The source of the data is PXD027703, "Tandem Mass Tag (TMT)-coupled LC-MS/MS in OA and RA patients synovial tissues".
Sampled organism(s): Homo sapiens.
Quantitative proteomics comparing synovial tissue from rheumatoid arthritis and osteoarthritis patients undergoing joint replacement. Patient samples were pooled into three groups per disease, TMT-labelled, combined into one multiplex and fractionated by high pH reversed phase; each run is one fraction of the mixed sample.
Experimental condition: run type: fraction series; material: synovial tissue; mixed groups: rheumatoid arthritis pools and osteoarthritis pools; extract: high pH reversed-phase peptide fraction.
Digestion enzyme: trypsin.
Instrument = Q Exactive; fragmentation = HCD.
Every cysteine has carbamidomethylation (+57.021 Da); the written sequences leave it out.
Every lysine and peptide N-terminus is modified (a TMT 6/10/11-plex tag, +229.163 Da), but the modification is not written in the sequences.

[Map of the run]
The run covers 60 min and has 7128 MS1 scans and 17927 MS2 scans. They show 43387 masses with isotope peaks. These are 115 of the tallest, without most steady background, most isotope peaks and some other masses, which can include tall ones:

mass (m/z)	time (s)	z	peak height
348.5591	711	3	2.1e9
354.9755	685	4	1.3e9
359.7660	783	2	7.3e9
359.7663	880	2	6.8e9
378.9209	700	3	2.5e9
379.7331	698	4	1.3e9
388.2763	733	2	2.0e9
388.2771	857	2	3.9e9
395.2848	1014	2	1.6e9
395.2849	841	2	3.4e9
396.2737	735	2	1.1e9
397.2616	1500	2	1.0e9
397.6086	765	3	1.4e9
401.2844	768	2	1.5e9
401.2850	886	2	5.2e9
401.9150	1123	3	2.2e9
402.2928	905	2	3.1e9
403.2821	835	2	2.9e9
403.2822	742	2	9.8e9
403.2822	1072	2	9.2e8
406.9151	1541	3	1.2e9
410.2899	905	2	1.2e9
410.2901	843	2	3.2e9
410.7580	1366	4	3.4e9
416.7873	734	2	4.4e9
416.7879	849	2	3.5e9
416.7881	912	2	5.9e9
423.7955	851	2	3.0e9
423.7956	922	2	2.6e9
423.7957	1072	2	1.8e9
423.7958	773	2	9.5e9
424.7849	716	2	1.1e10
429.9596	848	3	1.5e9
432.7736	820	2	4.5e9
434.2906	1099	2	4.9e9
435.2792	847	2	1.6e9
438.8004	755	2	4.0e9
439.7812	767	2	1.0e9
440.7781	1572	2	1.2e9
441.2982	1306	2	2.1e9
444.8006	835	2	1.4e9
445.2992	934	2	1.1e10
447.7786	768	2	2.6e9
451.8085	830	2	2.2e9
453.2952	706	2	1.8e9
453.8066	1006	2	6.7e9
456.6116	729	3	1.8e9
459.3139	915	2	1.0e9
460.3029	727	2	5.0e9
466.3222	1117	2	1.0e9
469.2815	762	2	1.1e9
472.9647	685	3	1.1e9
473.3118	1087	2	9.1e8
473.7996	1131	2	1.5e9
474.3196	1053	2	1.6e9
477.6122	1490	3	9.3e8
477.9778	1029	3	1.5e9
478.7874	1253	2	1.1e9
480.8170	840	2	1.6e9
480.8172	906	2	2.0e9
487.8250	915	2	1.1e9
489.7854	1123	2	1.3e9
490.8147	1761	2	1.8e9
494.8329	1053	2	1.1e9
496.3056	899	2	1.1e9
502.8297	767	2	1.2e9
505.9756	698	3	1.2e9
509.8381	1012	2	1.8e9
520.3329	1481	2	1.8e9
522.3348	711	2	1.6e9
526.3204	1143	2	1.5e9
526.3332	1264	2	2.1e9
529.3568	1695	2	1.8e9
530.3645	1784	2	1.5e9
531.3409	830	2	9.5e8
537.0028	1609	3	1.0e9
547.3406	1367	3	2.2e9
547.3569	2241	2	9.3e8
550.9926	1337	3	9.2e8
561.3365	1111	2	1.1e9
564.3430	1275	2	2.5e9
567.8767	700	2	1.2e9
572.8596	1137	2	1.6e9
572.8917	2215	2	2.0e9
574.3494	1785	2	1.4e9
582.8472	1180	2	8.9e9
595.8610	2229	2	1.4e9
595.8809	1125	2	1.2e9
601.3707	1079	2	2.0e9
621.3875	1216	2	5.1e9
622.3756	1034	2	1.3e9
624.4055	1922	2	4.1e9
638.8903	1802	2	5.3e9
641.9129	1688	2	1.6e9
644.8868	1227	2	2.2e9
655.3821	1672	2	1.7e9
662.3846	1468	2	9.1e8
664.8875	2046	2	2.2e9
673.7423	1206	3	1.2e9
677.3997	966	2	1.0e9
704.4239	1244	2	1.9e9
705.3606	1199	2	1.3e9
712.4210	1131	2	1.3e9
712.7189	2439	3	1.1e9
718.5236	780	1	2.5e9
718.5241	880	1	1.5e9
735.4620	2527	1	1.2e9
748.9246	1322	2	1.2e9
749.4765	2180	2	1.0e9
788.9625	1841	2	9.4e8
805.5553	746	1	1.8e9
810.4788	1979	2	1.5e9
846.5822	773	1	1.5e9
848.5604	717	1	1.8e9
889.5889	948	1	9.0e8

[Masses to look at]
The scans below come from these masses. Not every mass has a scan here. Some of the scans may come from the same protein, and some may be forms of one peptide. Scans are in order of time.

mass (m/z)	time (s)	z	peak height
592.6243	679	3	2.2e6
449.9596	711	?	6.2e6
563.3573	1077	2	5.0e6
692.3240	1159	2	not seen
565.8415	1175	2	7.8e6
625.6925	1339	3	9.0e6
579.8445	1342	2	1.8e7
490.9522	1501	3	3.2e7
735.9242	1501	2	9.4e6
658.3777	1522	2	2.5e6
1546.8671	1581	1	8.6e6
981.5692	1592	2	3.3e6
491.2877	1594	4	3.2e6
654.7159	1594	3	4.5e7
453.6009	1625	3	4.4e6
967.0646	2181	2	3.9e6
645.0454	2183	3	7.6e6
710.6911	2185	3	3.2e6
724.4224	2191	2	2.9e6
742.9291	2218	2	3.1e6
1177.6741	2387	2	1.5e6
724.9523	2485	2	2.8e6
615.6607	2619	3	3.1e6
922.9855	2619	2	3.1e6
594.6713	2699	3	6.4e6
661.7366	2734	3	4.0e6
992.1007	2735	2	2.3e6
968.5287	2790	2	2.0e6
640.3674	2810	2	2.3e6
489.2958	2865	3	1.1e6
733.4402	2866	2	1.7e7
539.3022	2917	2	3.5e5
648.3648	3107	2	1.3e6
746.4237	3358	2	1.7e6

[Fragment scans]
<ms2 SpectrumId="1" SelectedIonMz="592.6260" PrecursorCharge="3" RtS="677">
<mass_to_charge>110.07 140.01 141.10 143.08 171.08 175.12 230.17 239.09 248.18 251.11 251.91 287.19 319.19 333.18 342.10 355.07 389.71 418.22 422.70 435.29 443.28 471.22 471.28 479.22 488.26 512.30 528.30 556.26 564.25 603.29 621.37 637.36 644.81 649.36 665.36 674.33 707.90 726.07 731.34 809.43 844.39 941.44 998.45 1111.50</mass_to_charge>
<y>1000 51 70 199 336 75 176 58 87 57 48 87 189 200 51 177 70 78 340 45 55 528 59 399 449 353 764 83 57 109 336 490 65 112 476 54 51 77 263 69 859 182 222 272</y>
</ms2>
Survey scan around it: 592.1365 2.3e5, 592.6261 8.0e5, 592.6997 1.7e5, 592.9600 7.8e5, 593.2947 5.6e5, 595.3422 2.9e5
Peak identities: y1 +R (175.12), y5 (488.26), y6 +D (603.29), y7 +A (674.33), y8 +G (731.34), y9 +P[Oxidation] (844.39), y9²⁺ (422.70), y10 +P (941.44), y10²⁺ (471.22), y12 +P[Oxidation]G (1111.50), y12²⁺ (556.26), b1 +G (287.19), b3 +P[Oxidation]A (471.28), b4 +G (528.30), b5 +H (665.36), b5²⁺ (333.18), b6²⁺ +P[Oxidation] (389.71), b7²⁺ +G (418.22), b12²⁺ (644.81), a3 (443.28), a5 (637.36), int(P[Oxidation]G-CO) (143.08), int(P[Oxidation]G) (171.08), int(HP[Oxidation]) (251.11), imm. H (110.07), cleaved tag (230.17)
Match: GP[Oxidation]AGHP[Oxidation]GPP[Oxidation]GADGAQGR
Match confidence: likely

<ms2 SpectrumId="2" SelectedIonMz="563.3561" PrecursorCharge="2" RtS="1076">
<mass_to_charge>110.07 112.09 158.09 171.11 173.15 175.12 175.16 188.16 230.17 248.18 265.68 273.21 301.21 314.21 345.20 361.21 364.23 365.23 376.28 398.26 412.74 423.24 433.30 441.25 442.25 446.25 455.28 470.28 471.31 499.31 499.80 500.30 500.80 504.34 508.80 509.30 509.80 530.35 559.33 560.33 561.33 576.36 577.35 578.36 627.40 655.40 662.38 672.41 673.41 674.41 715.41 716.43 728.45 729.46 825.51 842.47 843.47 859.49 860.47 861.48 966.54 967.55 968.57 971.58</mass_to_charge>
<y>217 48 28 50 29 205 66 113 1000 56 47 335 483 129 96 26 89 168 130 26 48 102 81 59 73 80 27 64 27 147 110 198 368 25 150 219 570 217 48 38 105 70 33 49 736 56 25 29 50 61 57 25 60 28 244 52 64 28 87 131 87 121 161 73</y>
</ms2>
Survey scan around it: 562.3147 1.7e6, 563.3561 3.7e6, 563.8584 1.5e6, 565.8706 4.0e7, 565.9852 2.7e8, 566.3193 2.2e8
Peak identities: y1 +K (376.28), y2 +G (433.30), y3 +P (530.35), y4 +P (627.40), y4²⁺ (314.21), y5 +T (728.45), y6 +P (825.51), b1 +A (301.21), b2 +P (398.26), b3 +T (499.31), a1 (273.21), a3 (471.31), cleaved tag (230.17)
Match: APTPPGK
Match confidence: confident

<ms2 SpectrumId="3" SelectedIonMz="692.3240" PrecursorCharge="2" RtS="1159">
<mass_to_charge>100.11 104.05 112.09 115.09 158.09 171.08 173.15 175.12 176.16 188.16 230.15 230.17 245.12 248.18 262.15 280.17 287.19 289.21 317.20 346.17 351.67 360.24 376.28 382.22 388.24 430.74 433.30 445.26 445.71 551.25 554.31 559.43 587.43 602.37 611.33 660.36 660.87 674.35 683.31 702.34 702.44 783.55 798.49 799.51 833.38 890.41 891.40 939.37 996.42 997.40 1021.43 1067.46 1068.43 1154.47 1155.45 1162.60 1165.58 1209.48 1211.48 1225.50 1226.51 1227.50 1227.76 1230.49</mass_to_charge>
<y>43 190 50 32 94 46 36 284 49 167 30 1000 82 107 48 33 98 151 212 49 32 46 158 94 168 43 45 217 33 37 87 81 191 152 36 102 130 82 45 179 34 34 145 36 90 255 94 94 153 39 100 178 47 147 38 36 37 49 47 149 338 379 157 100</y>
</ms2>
Peak identities: y1 +R (175.12), y2 +S (262.15), y5 +GMT (551.25), y8 +PCM (939.37), y9 +G (996.42), y10 +A (1067.46), b1 +S (317.20), b2 +A (388.24), b3 +G (445.26), b5 +PC (702.34), b6 +M (833.38), b7 +G (890.41), b8 +M (1021.43), y1-NH3 (158.09), y2-NH3 (245.12), y3-NH3 (346.17), a1 (289.21), a2 (360.24), a5 (674.35), parent-H2O²⁺ (683.31), imm. M (104.05), imm. R-NH3 (112.09), cleaved tag (230.17)
Match: SAGPCMGMTSR
Match confidence: confident

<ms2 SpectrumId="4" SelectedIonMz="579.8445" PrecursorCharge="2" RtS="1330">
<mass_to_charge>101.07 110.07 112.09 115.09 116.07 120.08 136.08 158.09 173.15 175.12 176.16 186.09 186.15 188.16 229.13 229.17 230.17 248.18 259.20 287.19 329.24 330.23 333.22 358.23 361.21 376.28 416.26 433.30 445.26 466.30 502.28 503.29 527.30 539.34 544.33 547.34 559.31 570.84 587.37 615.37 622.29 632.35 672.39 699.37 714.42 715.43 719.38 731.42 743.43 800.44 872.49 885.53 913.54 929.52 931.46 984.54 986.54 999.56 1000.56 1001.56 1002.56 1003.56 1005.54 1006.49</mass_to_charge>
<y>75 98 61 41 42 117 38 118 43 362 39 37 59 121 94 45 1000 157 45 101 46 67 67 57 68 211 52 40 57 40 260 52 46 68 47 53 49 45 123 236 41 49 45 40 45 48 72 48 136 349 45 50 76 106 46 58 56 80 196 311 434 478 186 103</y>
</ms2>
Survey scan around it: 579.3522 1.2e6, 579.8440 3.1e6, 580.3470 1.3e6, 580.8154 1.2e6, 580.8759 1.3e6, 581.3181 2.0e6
Peak identities: y1 +R (175.12), y4 +GLA (416.26), y5 +Q (544.33), y7 +GI (714.42), y9 +AS (872.49), b1 +G (287.19), b2 +A (358.23), b3 +S (445.26), b4 +G (502.28), b5 +I (615.37), b6 +Q (743.43), b7 +G (800.44), b8 +L (913.54), y1-NH3 (158.09), y2-NH3 (229.13), y5-NH3 (527.30), a1 (259.20), a2 (330.23), a5 (587.37), parent-H2O²⁺ (570.84), imm. Q (101.07), imm. R-NH3 (112.09), cleaved tag (230.17)
Match: GASGIQGLAR
Match confidence: confident

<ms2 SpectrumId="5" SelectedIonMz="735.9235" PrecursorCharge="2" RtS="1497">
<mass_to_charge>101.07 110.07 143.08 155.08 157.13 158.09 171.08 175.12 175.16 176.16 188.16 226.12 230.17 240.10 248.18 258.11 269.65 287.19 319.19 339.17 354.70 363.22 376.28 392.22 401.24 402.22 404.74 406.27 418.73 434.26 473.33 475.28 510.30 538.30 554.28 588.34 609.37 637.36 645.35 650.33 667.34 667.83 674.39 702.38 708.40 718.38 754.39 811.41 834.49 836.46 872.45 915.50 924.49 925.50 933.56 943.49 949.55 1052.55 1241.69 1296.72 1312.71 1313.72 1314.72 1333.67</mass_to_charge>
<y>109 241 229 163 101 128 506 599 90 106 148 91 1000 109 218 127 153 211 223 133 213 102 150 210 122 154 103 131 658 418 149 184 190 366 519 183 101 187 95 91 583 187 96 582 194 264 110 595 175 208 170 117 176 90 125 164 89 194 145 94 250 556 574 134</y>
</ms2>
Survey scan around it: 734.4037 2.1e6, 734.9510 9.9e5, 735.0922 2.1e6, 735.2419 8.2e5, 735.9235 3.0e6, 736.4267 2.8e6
Peak identities: y1 +R (175.12), y7 (834.49), y8 +V (933.56), b1 +G (287.19), b3 +GG (401.24), b4 +H (538.30), b5 +V (637.36), b6 +A (708.40), b6²⁺ (354.70), b7 +Q (836.46), b7²⁺ (418.73), b8 +I (949.55), b8²⁺ (475.28), b11 +YAI (1296.72), y1-NH3 (158.09), a4 (510.30), a5 (609.37), imm. Q (101.07), imm. H (110.07), cleaved tag (230.17)
Match: GGGHVAQIYAIR
Match confidence: confident

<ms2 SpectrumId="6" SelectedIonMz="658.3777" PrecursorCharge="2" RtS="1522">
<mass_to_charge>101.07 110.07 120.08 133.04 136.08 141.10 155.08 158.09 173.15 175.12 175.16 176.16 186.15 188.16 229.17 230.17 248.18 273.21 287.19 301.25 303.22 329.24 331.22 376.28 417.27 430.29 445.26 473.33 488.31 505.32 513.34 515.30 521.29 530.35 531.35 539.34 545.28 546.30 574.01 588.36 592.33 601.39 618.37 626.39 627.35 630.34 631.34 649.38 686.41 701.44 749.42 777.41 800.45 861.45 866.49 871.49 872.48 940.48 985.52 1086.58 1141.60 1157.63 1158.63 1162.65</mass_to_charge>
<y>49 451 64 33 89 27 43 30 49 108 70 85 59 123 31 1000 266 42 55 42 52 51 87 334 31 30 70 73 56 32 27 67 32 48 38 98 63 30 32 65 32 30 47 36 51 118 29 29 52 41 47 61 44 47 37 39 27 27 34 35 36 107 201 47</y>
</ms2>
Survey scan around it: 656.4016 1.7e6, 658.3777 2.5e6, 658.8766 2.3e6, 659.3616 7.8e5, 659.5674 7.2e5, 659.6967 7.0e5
Peak identities: y1 +K (376.28), y2 +Y (539.34), y3 +F (686.41), y4 +N (800.45), y5 +A (871.49), y6 +N (985.52), b1 +T (331.22), b2 +N (445.26), b4 +AN (630.34), b5 +F (777.41), b6 +Y (940.48), a1 (303.22), a2 (417.27), a5 (749.42), parent-H2O²⁺ (649.38), imm. F (120.08), imm. Y (136.08), cleaved tag (230.17)
Match: TNANFYK
Match confidence: confident

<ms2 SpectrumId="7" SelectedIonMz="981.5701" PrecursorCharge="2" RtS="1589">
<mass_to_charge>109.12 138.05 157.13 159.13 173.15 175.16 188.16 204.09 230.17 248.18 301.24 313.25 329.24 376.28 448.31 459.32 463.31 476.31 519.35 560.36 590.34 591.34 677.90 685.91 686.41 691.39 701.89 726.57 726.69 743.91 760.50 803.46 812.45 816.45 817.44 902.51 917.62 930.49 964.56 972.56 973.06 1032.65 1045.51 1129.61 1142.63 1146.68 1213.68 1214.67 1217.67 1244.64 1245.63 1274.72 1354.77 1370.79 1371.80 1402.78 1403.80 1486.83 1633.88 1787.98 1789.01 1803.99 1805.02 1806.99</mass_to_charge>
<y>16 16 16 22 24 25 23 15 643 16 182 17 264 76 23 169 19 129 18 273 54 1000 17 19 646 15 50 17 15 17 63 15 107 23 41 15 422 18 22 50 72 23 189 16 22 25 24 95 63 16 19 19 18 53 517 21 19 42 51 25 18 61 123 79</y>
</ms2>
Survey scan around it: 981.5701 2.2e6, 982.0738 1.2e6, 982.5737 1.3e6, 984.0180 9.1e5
Peak identities: y1 +K (376.28), y2 +S (463.31), y3 +P (560.36), y4 +K (917.62), y5 +D (1032.65), y6 +N (1146.68), y8 +PQ (1371.80), y8²⁺ (686.41), y9 +D (1486.83), y9²⁺ (743.91), y10 +F (1633.88), y10²⁺ (817.44), b1 +V (329.24), b2 +F (476.31), b3 +D (591.34), b5 +PQ (816.45), b6 +N (930.49), b7 +D (1045.51), b8 +K (1402.78), b8²⁺ (701.89), y8-NH3 (1354.77), y8-NH3²⁺ (677.90), a1 (301.24), a2 (448.31), parent-H2O²⁺ (972.56), parent-NH3²⁺ (973.06), int(PQNDK) (812.45), cleaved tag (230.17)
Match: VFDPQNDKPSK
Match confidence: confident

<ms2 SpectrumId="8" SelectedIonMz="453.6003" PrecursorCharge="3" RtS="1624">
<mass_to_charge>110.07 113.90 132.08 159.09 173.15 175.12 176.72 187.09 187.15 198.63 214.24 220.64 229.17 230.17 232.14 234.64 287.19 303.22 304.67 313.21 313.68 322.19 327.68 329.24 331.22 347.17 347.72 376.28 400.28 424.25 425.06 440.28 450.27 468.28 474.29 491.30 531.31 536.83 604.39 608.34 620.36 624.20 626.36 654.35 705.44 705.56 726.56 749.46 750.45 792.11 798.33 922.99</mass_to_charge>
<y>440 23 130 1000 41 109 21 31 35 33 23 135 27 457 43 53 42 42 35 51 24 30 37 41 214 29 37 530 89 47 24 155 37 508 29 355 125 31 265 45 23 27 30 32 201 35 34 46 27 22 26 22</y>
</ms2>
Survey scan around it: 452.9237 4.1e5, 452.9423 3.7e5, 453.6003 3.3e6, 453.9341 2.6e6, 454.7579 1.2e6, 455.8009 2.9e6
Peak identities: y1 +K (376.28), y2 +D (491.30), y3 +L (604.39), y4 +T (705.44), b1 +T (331.22), b2 +H (468.28), b2²⁺ (234.64), b3 +W (654.35), b3²⁺ (327.68), y2-NH3 (474.29), b2-H2O (450.27), a1 (303.22), a2 (440.28), a3 (626.36), imm. H (110.07), imm. W (159.09), cleaved tag (230.17)
Match: THWTLDK
Match confidence: confident

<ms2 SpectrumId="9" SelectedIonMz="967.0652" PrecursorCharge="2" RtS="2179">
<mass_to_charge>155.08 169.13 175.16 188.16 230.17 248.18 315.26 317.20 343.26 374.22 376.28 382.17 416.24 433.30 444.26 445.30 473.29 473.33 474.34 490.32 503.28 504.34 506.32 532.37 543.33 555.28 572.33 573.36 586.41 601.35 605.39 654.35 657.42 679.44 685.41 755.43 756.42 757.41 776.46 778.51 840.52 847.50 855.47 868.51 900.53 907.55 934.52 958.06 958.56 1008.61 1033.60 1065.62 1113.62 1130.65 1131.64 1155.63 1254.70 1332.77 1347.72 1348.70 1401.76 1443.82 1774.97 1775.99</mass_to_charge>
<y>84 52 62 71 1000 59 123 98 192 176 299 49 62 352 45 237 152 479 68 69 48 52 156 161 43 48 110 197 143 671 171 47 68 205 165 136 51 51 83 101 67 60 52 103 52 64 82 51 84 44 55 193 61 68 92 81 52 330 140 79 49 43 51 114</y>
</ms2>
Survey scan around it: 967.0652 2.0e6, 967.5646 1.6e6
Peak identities: y1 +K (376.28), y2 +P (473.33), y3 +I (586.41), y6 +AQD (900.53), b1 +I (343.26), b2 +Y (506.32), b3 +V (605.39), b5 +GN (776.46), b6 +A (847.50), b7 +S (934.52), b8 +V (1033.60), b11 +AQD (1347.72), y10-NH3 (1254.70), a1 (315.26), parent-H2O²⁺ (958.06), parent-NH3²⁺ (958.56), cleaved tag (230.17)
Match: IYVGNASVAQDIPK
Match confidence: confident

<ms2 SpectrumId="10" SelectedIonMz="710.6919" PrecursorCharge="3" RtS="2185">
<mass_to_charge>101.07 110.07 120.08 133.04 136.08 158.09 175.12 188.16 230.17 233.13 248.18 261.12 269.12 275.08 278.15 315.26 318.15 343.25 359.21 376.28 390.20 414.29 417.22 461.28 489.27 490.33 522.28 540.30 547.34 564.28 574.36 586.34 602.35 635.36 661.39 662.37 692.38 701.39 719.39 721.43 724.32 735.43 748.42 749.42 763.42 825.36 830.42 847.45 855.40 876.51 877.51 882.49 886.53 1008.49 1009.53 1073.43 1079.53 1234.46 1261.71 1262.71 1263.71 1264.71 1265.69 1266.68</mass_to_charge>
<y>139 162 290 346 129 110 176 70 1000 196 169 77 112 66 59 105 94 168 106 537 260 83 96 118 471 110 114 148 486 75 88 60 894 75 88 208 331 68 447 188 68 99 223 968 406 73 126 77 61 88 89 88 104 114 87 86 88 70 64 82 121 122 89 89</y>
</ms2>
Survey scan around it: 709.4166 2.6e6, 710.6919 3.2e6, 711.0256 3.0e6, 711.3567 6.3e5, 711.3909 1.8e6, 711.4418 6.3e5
Peak identities: y1 +K (376.28), y3 +GN (547.34), y4 +N[Deamidated] (662.37), y5 +G (719.39), y6 +Q (847.45), b1 +C (390.20), b2 +V (489.27), b3 +L (602.35), b4 +F (749.42), y6-NH3 (830.42), a2 (461.28), a3 (574.36), a4 (721.43), int(PY-CO) (233.13), int(PY) (261.12), int(GGC) (275.08), int(PYG) (318.15), imm. Q (101.07), imm. F (120.08), imm. C(cam) (133.04), imm. Y (136.08), cleaved tag (230.17)
Match: CVLFPYGGCQGN[Deamidated]GNK
Match confidence: confident

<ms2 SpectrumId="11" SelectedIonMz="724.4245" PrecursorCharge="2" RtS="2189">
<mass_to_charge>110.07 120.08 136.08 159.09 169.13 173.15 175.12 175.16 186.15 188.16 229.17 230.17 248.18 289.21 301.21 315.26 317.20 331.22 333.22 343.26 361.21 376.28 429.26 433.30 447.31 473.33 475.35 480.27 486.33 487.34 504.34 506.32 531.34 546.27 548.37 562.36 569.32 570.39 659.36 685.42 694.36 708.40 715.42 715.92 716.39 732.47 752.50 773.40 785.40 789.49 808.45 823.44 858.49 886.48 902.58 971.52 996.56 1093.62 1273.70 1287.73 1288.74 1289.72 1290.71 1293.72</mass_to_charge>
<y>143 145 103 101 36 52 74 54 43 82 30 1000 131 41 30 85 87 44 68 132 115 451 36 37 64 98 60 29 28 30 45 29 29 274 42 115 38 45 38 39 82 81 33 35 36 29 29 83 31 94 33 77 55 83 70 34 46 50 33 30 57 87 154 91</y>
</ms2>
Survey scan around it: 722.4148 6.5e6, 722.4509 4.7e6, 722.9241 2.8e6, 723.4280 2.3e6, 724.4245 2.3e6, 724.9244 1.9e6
Peak identities: y1 +K (376.28), y2 +W (562.36), y4 +GL (732.47), y5 +G (789.49), y6 +I (902.58), b1 +S (317.20), b3 +ND (546.27), b4 +I (659.36), b5 +G (716.39), b6 +G (773.40), b7 +L (886.48), a1 (289.21), a7 (858.49), parent-H2O²⁺ (715.42), parent-NH3²⁺ (715.92), imm. W (159.09), cleaved tag (230.17)
Match: SNDIGGLWK
Match confidence: confident

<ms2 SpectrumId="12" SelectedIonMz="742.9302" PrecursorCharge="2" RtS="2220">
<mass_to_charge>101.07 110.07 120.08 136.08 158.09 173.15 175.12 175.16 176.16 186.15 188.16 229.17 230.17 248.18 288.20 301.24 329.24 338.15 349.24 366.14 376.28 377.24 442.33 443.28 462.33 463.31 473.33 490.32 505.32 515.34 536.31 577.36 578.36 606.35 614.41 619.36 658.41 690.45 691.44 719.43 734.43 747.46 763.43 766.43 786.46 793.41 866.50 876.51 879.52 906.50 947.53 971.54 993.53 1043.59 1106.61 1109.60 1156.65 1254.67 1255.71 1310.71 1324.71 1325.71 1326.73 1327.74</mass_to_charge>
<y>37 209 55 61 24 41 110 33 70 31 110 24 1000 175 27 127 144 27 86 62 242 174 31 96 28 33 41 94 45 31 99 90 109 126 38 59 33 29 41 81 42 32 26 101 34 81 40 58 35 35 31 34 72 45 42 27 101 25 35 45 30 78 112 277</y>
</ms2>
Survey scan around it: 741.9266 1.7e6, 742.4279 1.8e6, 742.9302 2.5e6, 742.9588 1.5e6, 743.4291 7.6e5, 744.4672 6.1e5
Peak identities: y1 +K (376.28), y2 +E (505.32), y3 +N (619.36), y4 +F (766.43), y5 +I (879.52), b1 +V (329.24), b2 +N (443.28), b3 +Y (606.35), b4 +I (719.43), b5 +F (866.50), a1 (301.24), a3 (578.36), a4 (691.44), imm. F (120.08), imm. Y (136.08), cleaved tag (230.17)
Match: VNYIFNEK
Match confidence: confident

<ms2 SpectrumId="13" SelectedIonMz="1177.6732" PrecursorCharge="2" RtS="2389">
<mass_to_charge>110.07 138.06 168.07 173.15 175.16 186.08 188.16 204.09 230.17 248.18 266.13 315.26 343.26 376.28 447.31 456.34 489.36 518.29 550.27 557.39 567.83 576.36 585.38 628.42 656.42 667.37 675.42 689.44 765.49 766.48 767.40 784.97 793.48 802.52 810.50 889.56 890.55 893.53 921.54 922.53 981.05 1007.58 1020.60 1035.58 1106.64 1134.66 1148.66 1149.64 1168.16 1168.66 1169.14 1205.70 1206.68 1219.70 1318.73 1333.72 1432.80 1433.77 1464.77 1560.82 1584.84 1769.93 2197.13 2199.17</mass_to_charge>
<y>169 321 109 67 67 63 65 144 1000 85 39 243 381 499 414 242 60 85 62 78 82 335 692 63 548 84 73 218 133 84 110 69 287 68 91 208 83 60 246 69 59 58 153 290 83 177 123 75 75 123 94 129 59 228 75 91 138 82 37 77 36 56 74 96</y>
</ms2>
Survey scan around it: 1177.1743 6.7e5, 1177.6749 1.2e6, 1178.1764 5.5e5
Peak identities: y1 +K (376.28), y2 +A (447.31), y3 +E (576.36), y4 +I (689.44), y5 +L (802.52), y6 +S (889.56), y7 +M (1020.60), y8 +Q (1148.66), y9 +A (1219.70), y11 +NV (1432.80), b1 +I (343.26), b2 +L (456.34), b3 +E (585.38), b4 +A (656.42), b5 +H (793.48), b6 +Q (921.54), b7 +N (1035.58), b8 +V (1134.66), b8²⁺ (567.83), b9 +A (1205.70), b10²⁺ +Q (667.37), b12-H2O²⁺ (767.40), a1 (315.26), a3 (557.39), a4 (628.42), a5 (765.49), parent-H2O²⁺ (1168.16), parent-NH3²⁺ (1168.66), int(HQ) (266.13), imm. H (110.07), cleaved tag (230.17)
Match: ILEAHQNVAQMSLIEAK selected as M+1
Match confidence: confident

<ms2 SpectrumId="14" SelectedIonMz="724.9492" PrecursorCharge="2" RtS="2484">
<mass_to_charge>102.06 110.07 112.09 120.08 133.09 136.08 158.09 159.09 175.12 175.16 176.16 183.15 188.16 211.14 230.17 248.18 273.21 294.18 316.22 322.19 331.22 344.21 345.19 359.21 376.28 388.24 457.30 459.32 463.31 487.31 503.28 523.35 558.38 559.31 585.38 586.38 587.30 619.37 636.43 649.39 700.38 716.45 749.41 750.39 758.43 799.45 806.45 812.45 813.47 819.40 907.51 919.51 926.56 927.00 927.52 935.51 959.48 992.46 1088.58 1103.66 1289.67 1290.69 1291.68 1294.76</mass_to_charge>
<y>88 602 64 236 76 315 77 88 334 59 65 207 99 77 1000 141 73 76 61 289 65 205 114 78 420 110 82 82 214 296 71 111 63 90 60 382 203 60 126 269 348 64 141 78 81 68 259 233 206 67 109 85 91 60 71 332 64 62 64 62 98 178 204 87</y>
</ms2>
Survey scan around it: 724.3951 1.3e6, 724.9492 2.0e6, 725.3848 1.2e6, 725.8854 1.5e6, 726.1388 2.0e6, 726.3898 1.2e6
Peak identities: y1 +K (376.28), y2 +F (523.35), y3 +L (636.43), b1 +N (344.21), b3 +NE (587.30), b4 +I (700.38), b5 +I (813.47), b6 +L (926.56), a1 (316.22), a3 (559.31), imm. E (102.06), imm. F (120.08), cleaved tag (230.17)
Match: NNEIILFK
Match confidence: confident

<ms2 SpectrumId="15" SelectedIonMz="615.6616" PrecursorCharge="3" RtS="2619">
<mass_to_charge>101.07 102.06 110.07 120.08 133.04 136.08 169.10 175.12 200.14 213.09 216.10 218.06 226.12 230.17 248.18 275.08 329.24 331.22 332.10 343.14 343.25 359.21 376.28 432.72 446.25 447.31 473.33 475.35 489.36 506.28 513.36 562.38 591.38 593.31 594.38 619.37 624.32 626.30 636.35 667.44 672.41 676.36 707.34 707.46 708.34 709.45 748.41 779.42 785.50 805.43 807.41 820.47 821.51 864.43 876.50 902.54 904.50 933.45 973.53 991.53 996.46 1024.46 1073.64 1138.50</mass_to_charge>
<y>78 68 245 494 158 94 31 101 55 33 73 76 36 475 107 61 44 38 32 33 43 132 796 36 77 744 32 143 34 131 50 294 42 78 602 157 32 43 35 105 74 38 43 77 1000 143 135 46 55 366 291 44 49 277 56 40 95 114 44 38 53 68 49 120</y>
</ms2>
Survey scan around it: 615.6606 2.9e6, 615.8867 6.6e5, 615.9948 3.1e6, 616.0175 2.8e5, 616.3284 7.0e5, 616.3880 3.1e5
Peak identities: y1 +K (376.28), y2 +A (447.31), y3 +F (594.38), y4 +L (707.46), y5 +N (821.51), b1 +E (359.21), b2 +S (446.25), b4 +FD (708.34), b5 +V (807.41), b6 +G (864.43), b7 +C (1024.46), b8 +N (1138.50), a1 (331.22), a5 (779.42), a7 (996.46), int(GC) (218.06), int(CN) (275.08), int(GCN) (332.10), imm. E (102.06), imm. F (120.08), imm. C(cam) (133.04), cleaved tag (230.17)
Match: ESFDVGCNLFAK
Match confidence: confident

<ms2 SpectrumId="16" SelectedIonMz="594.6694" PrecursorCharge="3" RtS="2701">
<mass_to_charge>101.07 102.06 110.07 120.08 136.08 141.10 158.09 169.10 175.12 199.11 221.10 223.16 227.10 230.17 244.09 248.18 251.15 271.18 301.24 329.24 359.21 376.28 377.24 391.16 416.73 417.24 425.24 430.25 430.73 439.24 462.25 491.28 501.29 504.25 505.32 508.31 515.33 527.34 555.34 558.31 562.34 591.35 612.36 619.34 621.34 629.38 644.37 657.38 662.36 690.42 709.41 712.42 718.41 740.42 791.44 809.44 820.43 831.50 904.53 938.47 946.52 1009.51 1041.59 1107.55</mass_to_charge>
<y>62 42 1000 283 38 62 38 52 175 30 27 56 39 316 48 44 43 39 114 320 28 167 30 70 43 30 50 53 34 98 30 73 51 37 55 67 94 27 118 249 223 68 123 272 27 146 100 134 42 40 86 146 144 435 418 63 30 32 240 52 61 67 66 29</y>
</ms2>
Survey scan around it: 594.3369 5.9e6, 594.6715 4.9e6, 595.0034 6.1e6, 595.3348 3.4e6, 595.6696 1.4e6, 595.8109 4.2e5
Peak identities: y1 +R (175.12), y4 +NLL (515.33), y5 +E (644.37), y6 +F (791.44), y7 +L (904.53), y8 +H (1041.59), b1 +V (329.24), b3 +PE (555.34), b4 +G (612.36), b5 +Q (740.42), b6²⁺ +H (439.24), y1-NH3 (158.09), y2-NH3 (271.18), b6-NH3²⁺ (430.73), a1 (301.24), a3 (527.34), a5 (712.42), int(PE-CO) (199.11), int(HL-CO) (223.16), int(PE) (227.10), int(EN) (244.09), int(HL) (251.15), int(FEN) (391.16), int(LFEN) (504.25), imm. Q (101.07), imm. E (102.06), imm. H (110.07), imm. F (120.08), cleaved tag (230.17)
Match: VPEGQHLFENLLR selected as M+1
Match confidence: confident

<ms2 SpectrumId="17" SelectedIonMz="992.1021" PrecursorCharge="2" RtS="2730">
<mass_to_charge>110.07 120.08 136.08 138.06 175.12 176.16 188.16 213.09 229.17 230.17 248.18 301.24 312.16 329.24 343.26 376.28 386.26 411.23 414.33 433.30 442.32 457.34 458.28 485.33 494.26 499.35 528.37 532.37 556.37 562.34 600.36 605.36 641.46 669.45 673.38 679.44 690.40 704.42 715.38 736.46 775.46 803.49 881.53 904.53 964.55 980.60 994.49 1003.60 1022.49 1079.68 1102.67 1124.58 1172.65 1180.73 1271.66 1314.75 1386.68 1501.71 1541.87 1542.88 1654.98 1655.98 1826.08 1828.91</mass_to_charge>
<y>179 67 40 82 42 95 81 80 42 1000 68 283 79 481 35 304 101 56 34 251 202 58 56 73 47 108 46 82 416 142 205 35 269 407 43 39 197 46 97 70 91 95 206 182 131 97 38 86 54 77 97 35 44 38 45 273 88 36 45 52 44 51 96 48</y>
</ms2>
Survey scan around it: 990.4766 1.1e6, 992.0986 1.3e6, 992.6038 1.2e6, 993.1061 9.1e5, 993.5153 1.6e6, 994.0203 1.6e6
Peak identities: y1 +K (376.28), y2 +G (433.30), y3 +E (562.34), y4 +Q (690.40), y5 +I (803.49), y6 +T (904.53), y7 +V (1003.60), y8 +V (1102.67), y10 +PD (1314.75), y13 +GGL (1541.87), b1 +V (329.24), b2 +L (442.32), b3 +G (499.35), b4 +G (556.37), b5 +L (669.45), b7 +PD (881.53), b8 +V (980.60), b9 +V (1079.68), a1 (301.24), a2 (414.33), a4 (528.37), a5 (641.46), int(PD) (213.09), int(PDV) (312.16), int(PDVV) (411.23), cleaved tag (230.17), y13 13C (1542.88)
Match: VLGGLPDVVTIQEGK
Match confidence: confident

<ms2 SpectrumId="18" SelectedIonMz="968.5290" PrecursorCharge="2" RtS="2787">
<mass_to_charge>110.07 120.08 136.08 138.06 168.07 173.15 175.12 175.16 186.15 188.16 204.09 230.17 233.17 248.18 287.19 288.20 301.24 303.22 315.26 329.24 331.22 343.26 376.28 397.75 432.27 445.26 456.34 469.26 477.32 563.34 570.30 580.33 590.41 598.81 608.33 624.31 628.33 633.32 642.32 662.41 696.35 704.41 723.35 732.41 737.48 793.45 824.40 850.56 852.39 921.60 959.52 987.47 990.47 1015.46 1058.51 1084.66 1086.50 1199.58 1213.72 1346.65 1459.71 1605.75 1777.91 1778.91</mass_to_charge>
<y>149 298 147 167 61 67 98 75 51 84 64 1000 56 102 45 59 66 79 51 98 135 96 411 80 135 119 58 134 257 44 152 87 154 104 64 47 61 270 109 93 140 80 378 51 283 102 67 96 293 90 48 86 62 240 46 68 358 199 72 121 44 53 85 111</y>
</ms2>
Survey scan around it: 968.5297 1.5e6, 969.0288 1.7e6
Peak identities: y1 +K (376.28), y2 +T (477.32), y3 +L (590.41), y4 +F (737.48), y5 +I (850.56), y6 +A (921.60), y7 +Y (1084.66), y8 +E (1213.72), b1 +T (331.22), b2 +N (445.26), b3 +Y (608.33), b4 +D (723.35), b5 +E (852.39), b6 +Y (1015.46), b7 +A (1086.50), b8 +I (1199.58), b9 +F (1346.65), a1 (303.22), a3 (580.33), a5 (824.40), a6 (987.47), a7 (1058.51), parent-H2O²⁺ (959.52), imm. F (120.08), imm. Y (136.08), cleaved tag (230.17)
Match: TNYDEYAIFLTK
Match confidence: confident

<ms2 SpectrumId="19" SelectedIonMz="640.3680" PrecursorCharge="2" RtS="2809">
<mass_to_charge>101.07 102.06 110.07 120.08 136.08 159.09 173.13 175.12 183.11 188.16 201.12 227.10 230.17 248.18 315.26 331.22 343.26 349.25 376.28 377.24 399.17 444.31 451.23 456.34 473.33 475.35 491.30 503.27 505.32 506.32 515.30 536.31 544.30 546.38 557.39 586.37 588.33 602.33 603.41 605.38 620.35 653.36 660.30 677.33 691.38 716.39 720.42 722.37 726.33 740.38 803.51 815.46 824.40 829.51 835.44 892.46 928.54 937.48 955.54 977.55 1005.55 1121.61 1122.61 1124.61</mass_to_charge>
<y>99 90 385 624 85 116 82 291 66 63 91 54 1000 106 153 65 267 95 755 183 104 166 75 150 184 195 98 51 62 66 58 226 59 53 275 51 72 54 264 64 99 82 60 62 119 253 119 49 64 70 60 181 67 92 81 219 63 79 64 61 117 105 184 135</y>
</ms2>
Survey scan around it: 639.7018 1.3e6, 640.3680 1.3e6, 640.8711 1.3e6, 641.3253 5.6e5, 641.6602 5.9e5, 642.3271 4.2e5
Peak identities: y1 +R (175.12), y3 +FE (451.23), y5 +PE (677.33), y6 +F (824.40), y7 +I (937.48), b1 +L (343.26), b2 +I (456.34), b3 +F (603.41), b5 +PE (829.51), y5-NH3 (660.30), a1 (315.26), imm. E (102.06), imm. F (120.08), cleaved tag (230.17)
Match: LIFPEFER
Match confidence: probable

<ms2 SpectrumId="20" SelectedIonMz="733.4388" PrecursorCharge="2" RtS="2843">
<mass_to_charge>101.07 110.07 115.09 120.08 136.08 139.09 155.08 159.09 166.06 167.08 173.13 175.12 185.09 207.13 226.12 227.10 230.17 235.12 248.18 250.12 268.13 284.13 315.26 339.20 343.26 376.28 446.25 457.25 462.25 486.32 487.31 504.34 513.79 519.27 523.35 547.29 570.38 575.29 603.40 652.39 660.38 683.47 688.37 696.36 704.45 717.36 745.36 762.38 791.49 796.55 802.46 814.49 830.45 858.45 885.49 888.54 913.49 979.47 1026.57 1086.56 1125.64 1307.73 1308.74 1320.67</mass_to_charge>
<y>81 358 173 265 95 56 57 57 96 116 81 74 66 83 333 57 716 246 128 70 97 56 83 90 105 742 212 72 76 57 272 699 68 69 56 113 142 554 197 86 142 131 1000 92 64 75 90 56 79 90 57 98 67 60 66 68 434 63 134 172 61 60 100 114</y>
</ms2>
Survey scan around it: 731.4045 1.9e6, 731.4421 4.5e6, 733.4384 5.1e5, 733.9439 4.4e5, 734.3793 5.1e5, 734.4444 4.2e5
Peak identities: y1 +K (376.28), y2 +F (523.35), y3 +E (652.39), b1 +L (343.26), b3 +GS (487.31), b6 +LVD (814.49), a1 (315.26), imm. F (120.08), cleaved tag (230.17)
Match: LGSLVDEFK
Match confidence: confident

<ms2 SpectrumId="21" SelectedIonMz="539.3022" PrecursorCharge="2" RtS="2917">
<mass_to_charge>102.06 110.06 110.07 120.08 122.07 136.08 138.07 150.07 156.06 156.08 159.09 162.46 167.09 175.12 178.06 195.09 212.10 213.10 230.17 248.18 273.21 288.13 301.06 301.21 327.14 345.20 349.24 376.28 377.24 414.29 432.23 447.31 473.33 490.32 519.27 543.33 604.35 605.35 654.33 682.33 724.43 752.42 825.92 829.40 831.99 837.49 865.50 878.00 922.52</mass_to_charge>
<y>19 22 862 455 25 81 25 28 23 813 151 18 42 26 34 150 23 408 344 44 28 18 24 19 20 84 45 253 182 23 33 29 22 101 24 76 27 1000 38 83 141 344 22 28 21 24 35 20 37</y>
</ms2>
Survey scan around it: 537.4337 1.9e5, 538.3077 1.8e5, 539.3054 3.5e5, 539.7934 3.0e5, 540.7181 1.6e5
Peak identities: -
Match: not identified

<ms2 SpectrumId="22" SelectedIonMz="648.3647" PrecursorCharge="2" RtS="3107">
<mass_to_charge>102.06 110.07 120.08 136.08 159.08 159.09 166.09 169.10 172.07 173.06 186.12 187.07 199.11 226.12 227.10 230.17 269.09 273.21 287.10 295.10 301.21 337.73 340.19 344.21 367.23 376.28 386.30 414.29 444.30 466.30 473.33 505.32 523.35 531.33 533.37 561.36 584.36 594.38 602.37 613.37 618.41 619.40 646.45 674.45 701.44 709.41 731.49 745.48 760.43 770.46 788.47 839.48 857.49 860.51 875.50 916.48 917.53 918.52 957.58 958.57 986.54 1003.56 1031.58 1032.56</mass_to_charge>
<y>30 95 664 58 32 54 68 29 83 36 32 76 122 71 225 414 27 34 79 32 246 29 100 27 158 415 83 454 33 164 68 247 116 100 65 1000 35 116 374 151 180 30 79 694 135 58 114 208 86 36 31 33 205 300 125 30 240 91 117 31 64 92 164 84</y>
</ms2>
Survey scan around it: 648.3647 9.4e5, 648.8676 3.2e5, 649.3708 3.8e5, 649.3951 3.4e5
Peak identities: y1 +F (166.09), b1 +A (301.21), b2 +I (414.29), b3 +F (561.36), b4 +L (674.45), b5 +A (745.48), b6 +D (860.51), b7 +G (917.53), b8 +N (1031.58), a1 (273.21), a2 (386.30), a3 (533.37), a4 (646.45), int(AD-CO) (159.08), int(GN) (172.07), int(DG) (173.06), int(AD) (187.07), int(DGN) (287.10), imm. F (120.08), cleaved tag (230.17)
Match: AIFLADGNVF
Match confidence: confident

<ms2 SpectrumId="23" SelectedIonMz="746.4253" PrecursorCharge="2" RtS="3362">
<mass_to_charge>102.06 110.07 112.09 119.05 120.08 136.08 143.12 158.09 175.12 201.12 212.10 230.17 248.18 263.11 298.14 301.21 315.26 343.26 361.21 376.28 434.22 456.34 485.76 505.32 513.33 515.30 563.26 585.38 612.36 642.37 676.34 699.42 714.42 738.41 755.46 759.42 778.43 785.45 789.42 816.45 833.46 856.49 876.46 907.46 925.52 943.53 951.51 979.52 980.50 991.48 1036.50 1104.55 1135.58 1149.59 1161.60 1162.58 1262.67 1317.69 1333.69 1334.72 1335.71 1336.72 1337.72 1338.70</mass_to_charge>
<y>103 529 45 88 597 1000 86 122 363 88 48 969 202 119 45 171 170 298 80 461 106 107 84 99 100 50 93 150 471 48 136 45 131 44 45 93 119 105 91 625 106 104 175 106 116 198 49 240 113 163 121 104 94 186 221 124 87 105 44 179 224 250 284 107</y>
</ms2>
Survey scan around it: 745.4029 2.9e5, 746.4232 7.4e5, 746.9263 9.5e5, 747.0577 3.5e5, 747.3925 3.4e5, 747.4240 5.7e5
Peak identities: y1 +R (175.12), y7 (778.43), y8 +E (907.46), y9 +E (1036.50), y10 +L (1149.59), b1 +L (343.26), b2 +L (456.34), b3 +E (585.38), b4 +E (714.42), b5 +A (785.45), b6 +A (856.49), b7 +S (943.53), y1-NH3 (158.09), b7-H2O (925.52), a1 (315.26), imm. E (102.06), imm. R-NH3 (112.09), imm. F (120.08), cleaved tag (230.17)
Match: LLEEAASLFNR
Match confidence: confident
Likely interfering peptide: APVDFGYVGIDSILEQMR, 3+, precursor 747.06. Ions: y3 (434.22), y4 (563.26), b4 (612.36), y5 (676.34), b5 (759.42), b6 (816.45), y7 (876.46), b7 (979.52), y8 (991.48), y10 (1161.60)

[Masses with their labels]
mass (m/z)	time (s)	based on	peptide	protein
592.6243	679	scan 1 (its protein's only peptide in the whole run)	GP[Oxidation]AGHP[Oxidation]GPP[Oxidation]GADGAQGR (uncertain)	COL5A3, if the peptide is right (rests on one peptide)
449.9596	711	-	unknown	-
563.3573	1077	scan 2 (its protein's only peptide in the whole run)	APTPPGK	DMRTC2 (or a close relative) (rests on one peptide)
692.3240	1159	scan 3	SAGPCMGMTSR	AMBP
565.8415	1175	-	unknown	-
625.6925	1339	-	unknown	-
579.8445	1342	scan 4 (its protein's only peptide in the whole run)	GASGIQGLAR	CAPS (rests on one peptide)
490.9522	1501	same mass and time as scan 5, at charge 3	GGGHVAQIYAIR	RPS16
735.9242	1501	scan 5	GGGHVAQIYAIR	RPS16
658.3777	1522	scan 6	TNANFYK	DUSP3
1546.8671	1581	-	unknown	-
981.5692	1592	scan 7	VFDPQNDKPSK	ARPC3
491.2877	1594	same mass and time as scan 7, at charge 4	VFDPQNDKPSK	ARPC3
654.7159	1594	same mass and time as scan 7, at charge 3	VFDPQNDKPSK	ARPC3
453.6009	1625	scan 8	THWTLDK	FERMT2 (or a close relative)
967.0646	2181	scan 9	IYVGNASVAQDIPK	DUSP3
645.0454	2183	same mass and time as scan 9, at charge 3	IYVGNASVAQDIPK	DUSP3
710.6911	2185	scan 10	CVLFPYGGCQGN[Deamidated]GNK	AMBP
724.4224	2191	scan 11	SNDIGGLWK	FMO3
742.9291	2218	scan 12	VNYIFNEK	MYOM1
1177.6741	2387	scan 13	ILEAHQNVAQMSLIEAK selected as M+1	FERMT2
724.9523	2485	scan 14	NNEIILFK	FMO3
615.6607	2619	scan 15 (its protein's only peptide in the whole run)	ESFDVGCNLFAK	CLIC2 (rests on one peptide)
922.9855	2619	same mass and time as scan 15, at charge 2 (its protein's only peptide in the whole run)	ESFDVGCNLFAK	CLIC2 (rests on one peptide)
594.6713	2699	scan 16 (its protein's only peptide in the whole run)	VPEGQHLFENLLR selected as M+1	SYNE3 (rests on one peptide)
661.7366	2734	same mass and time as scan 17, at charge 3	VLGGLPDVVTIQEGK	MYOM1
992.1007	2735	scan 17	VLGGLPDVVTIQEGK	MYOM1
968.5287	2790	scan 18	TNYDEYAIFLTK	AMBP
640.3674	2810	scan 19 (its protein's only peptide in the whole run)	LIFPEFER	GUCY1A1 (rests on one peptide)
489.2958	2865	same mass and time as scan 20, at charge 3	LGSLVDEFK	XRCC6
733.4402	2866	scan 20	LGSLVDEFK	XRCC6
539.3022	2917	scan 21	unknown	-
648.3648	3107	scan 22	AIFLADGNVF	CORO1C
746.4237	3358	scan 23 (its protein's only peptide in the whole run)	LLEEAASLFNR	SYNE3 (rests on one peptide)

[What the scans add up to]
- Scans 3, 10 and 18: 3 peptides of Protein AMBP (AMBP, P02760). These scans cover residues 125-136, 236-246 and 312-326 of its 352 residues.
- Scans 6 and 9: 2 peptides of Dual specificity protein phosphatase 3 (DUSP3, P51452). These scans cover residues 37-50 and 73-79 of its 185 residues.
- Scans 8 and 13: 2 peptides of Fermitin family homolog 2 (FERMT2, Q96AC1). These scans cover residues 75-81 and 539-555 of its 680 residues. 1 of the peptides could also come from a close relative.
- Scans 11 and 14: 2 peptides of Flavin-containing monooxygenase 3 (FMO3, P31513). These scans cover residues 34-42 and 347-354 of its 532 residues.
- Scans 12 and 17: 2 peptides of Myomesin-1 (MYOM1, P52179). These scans cover residues 1275-1282 and 1574-1588 of its 1685 residues.
- Scans 16 and 23: 2 peptides of Nesprin-3 (SYNE3, Q6ZMZ3). These scans cover residues 173-183 and 852-864 of its 975 residues.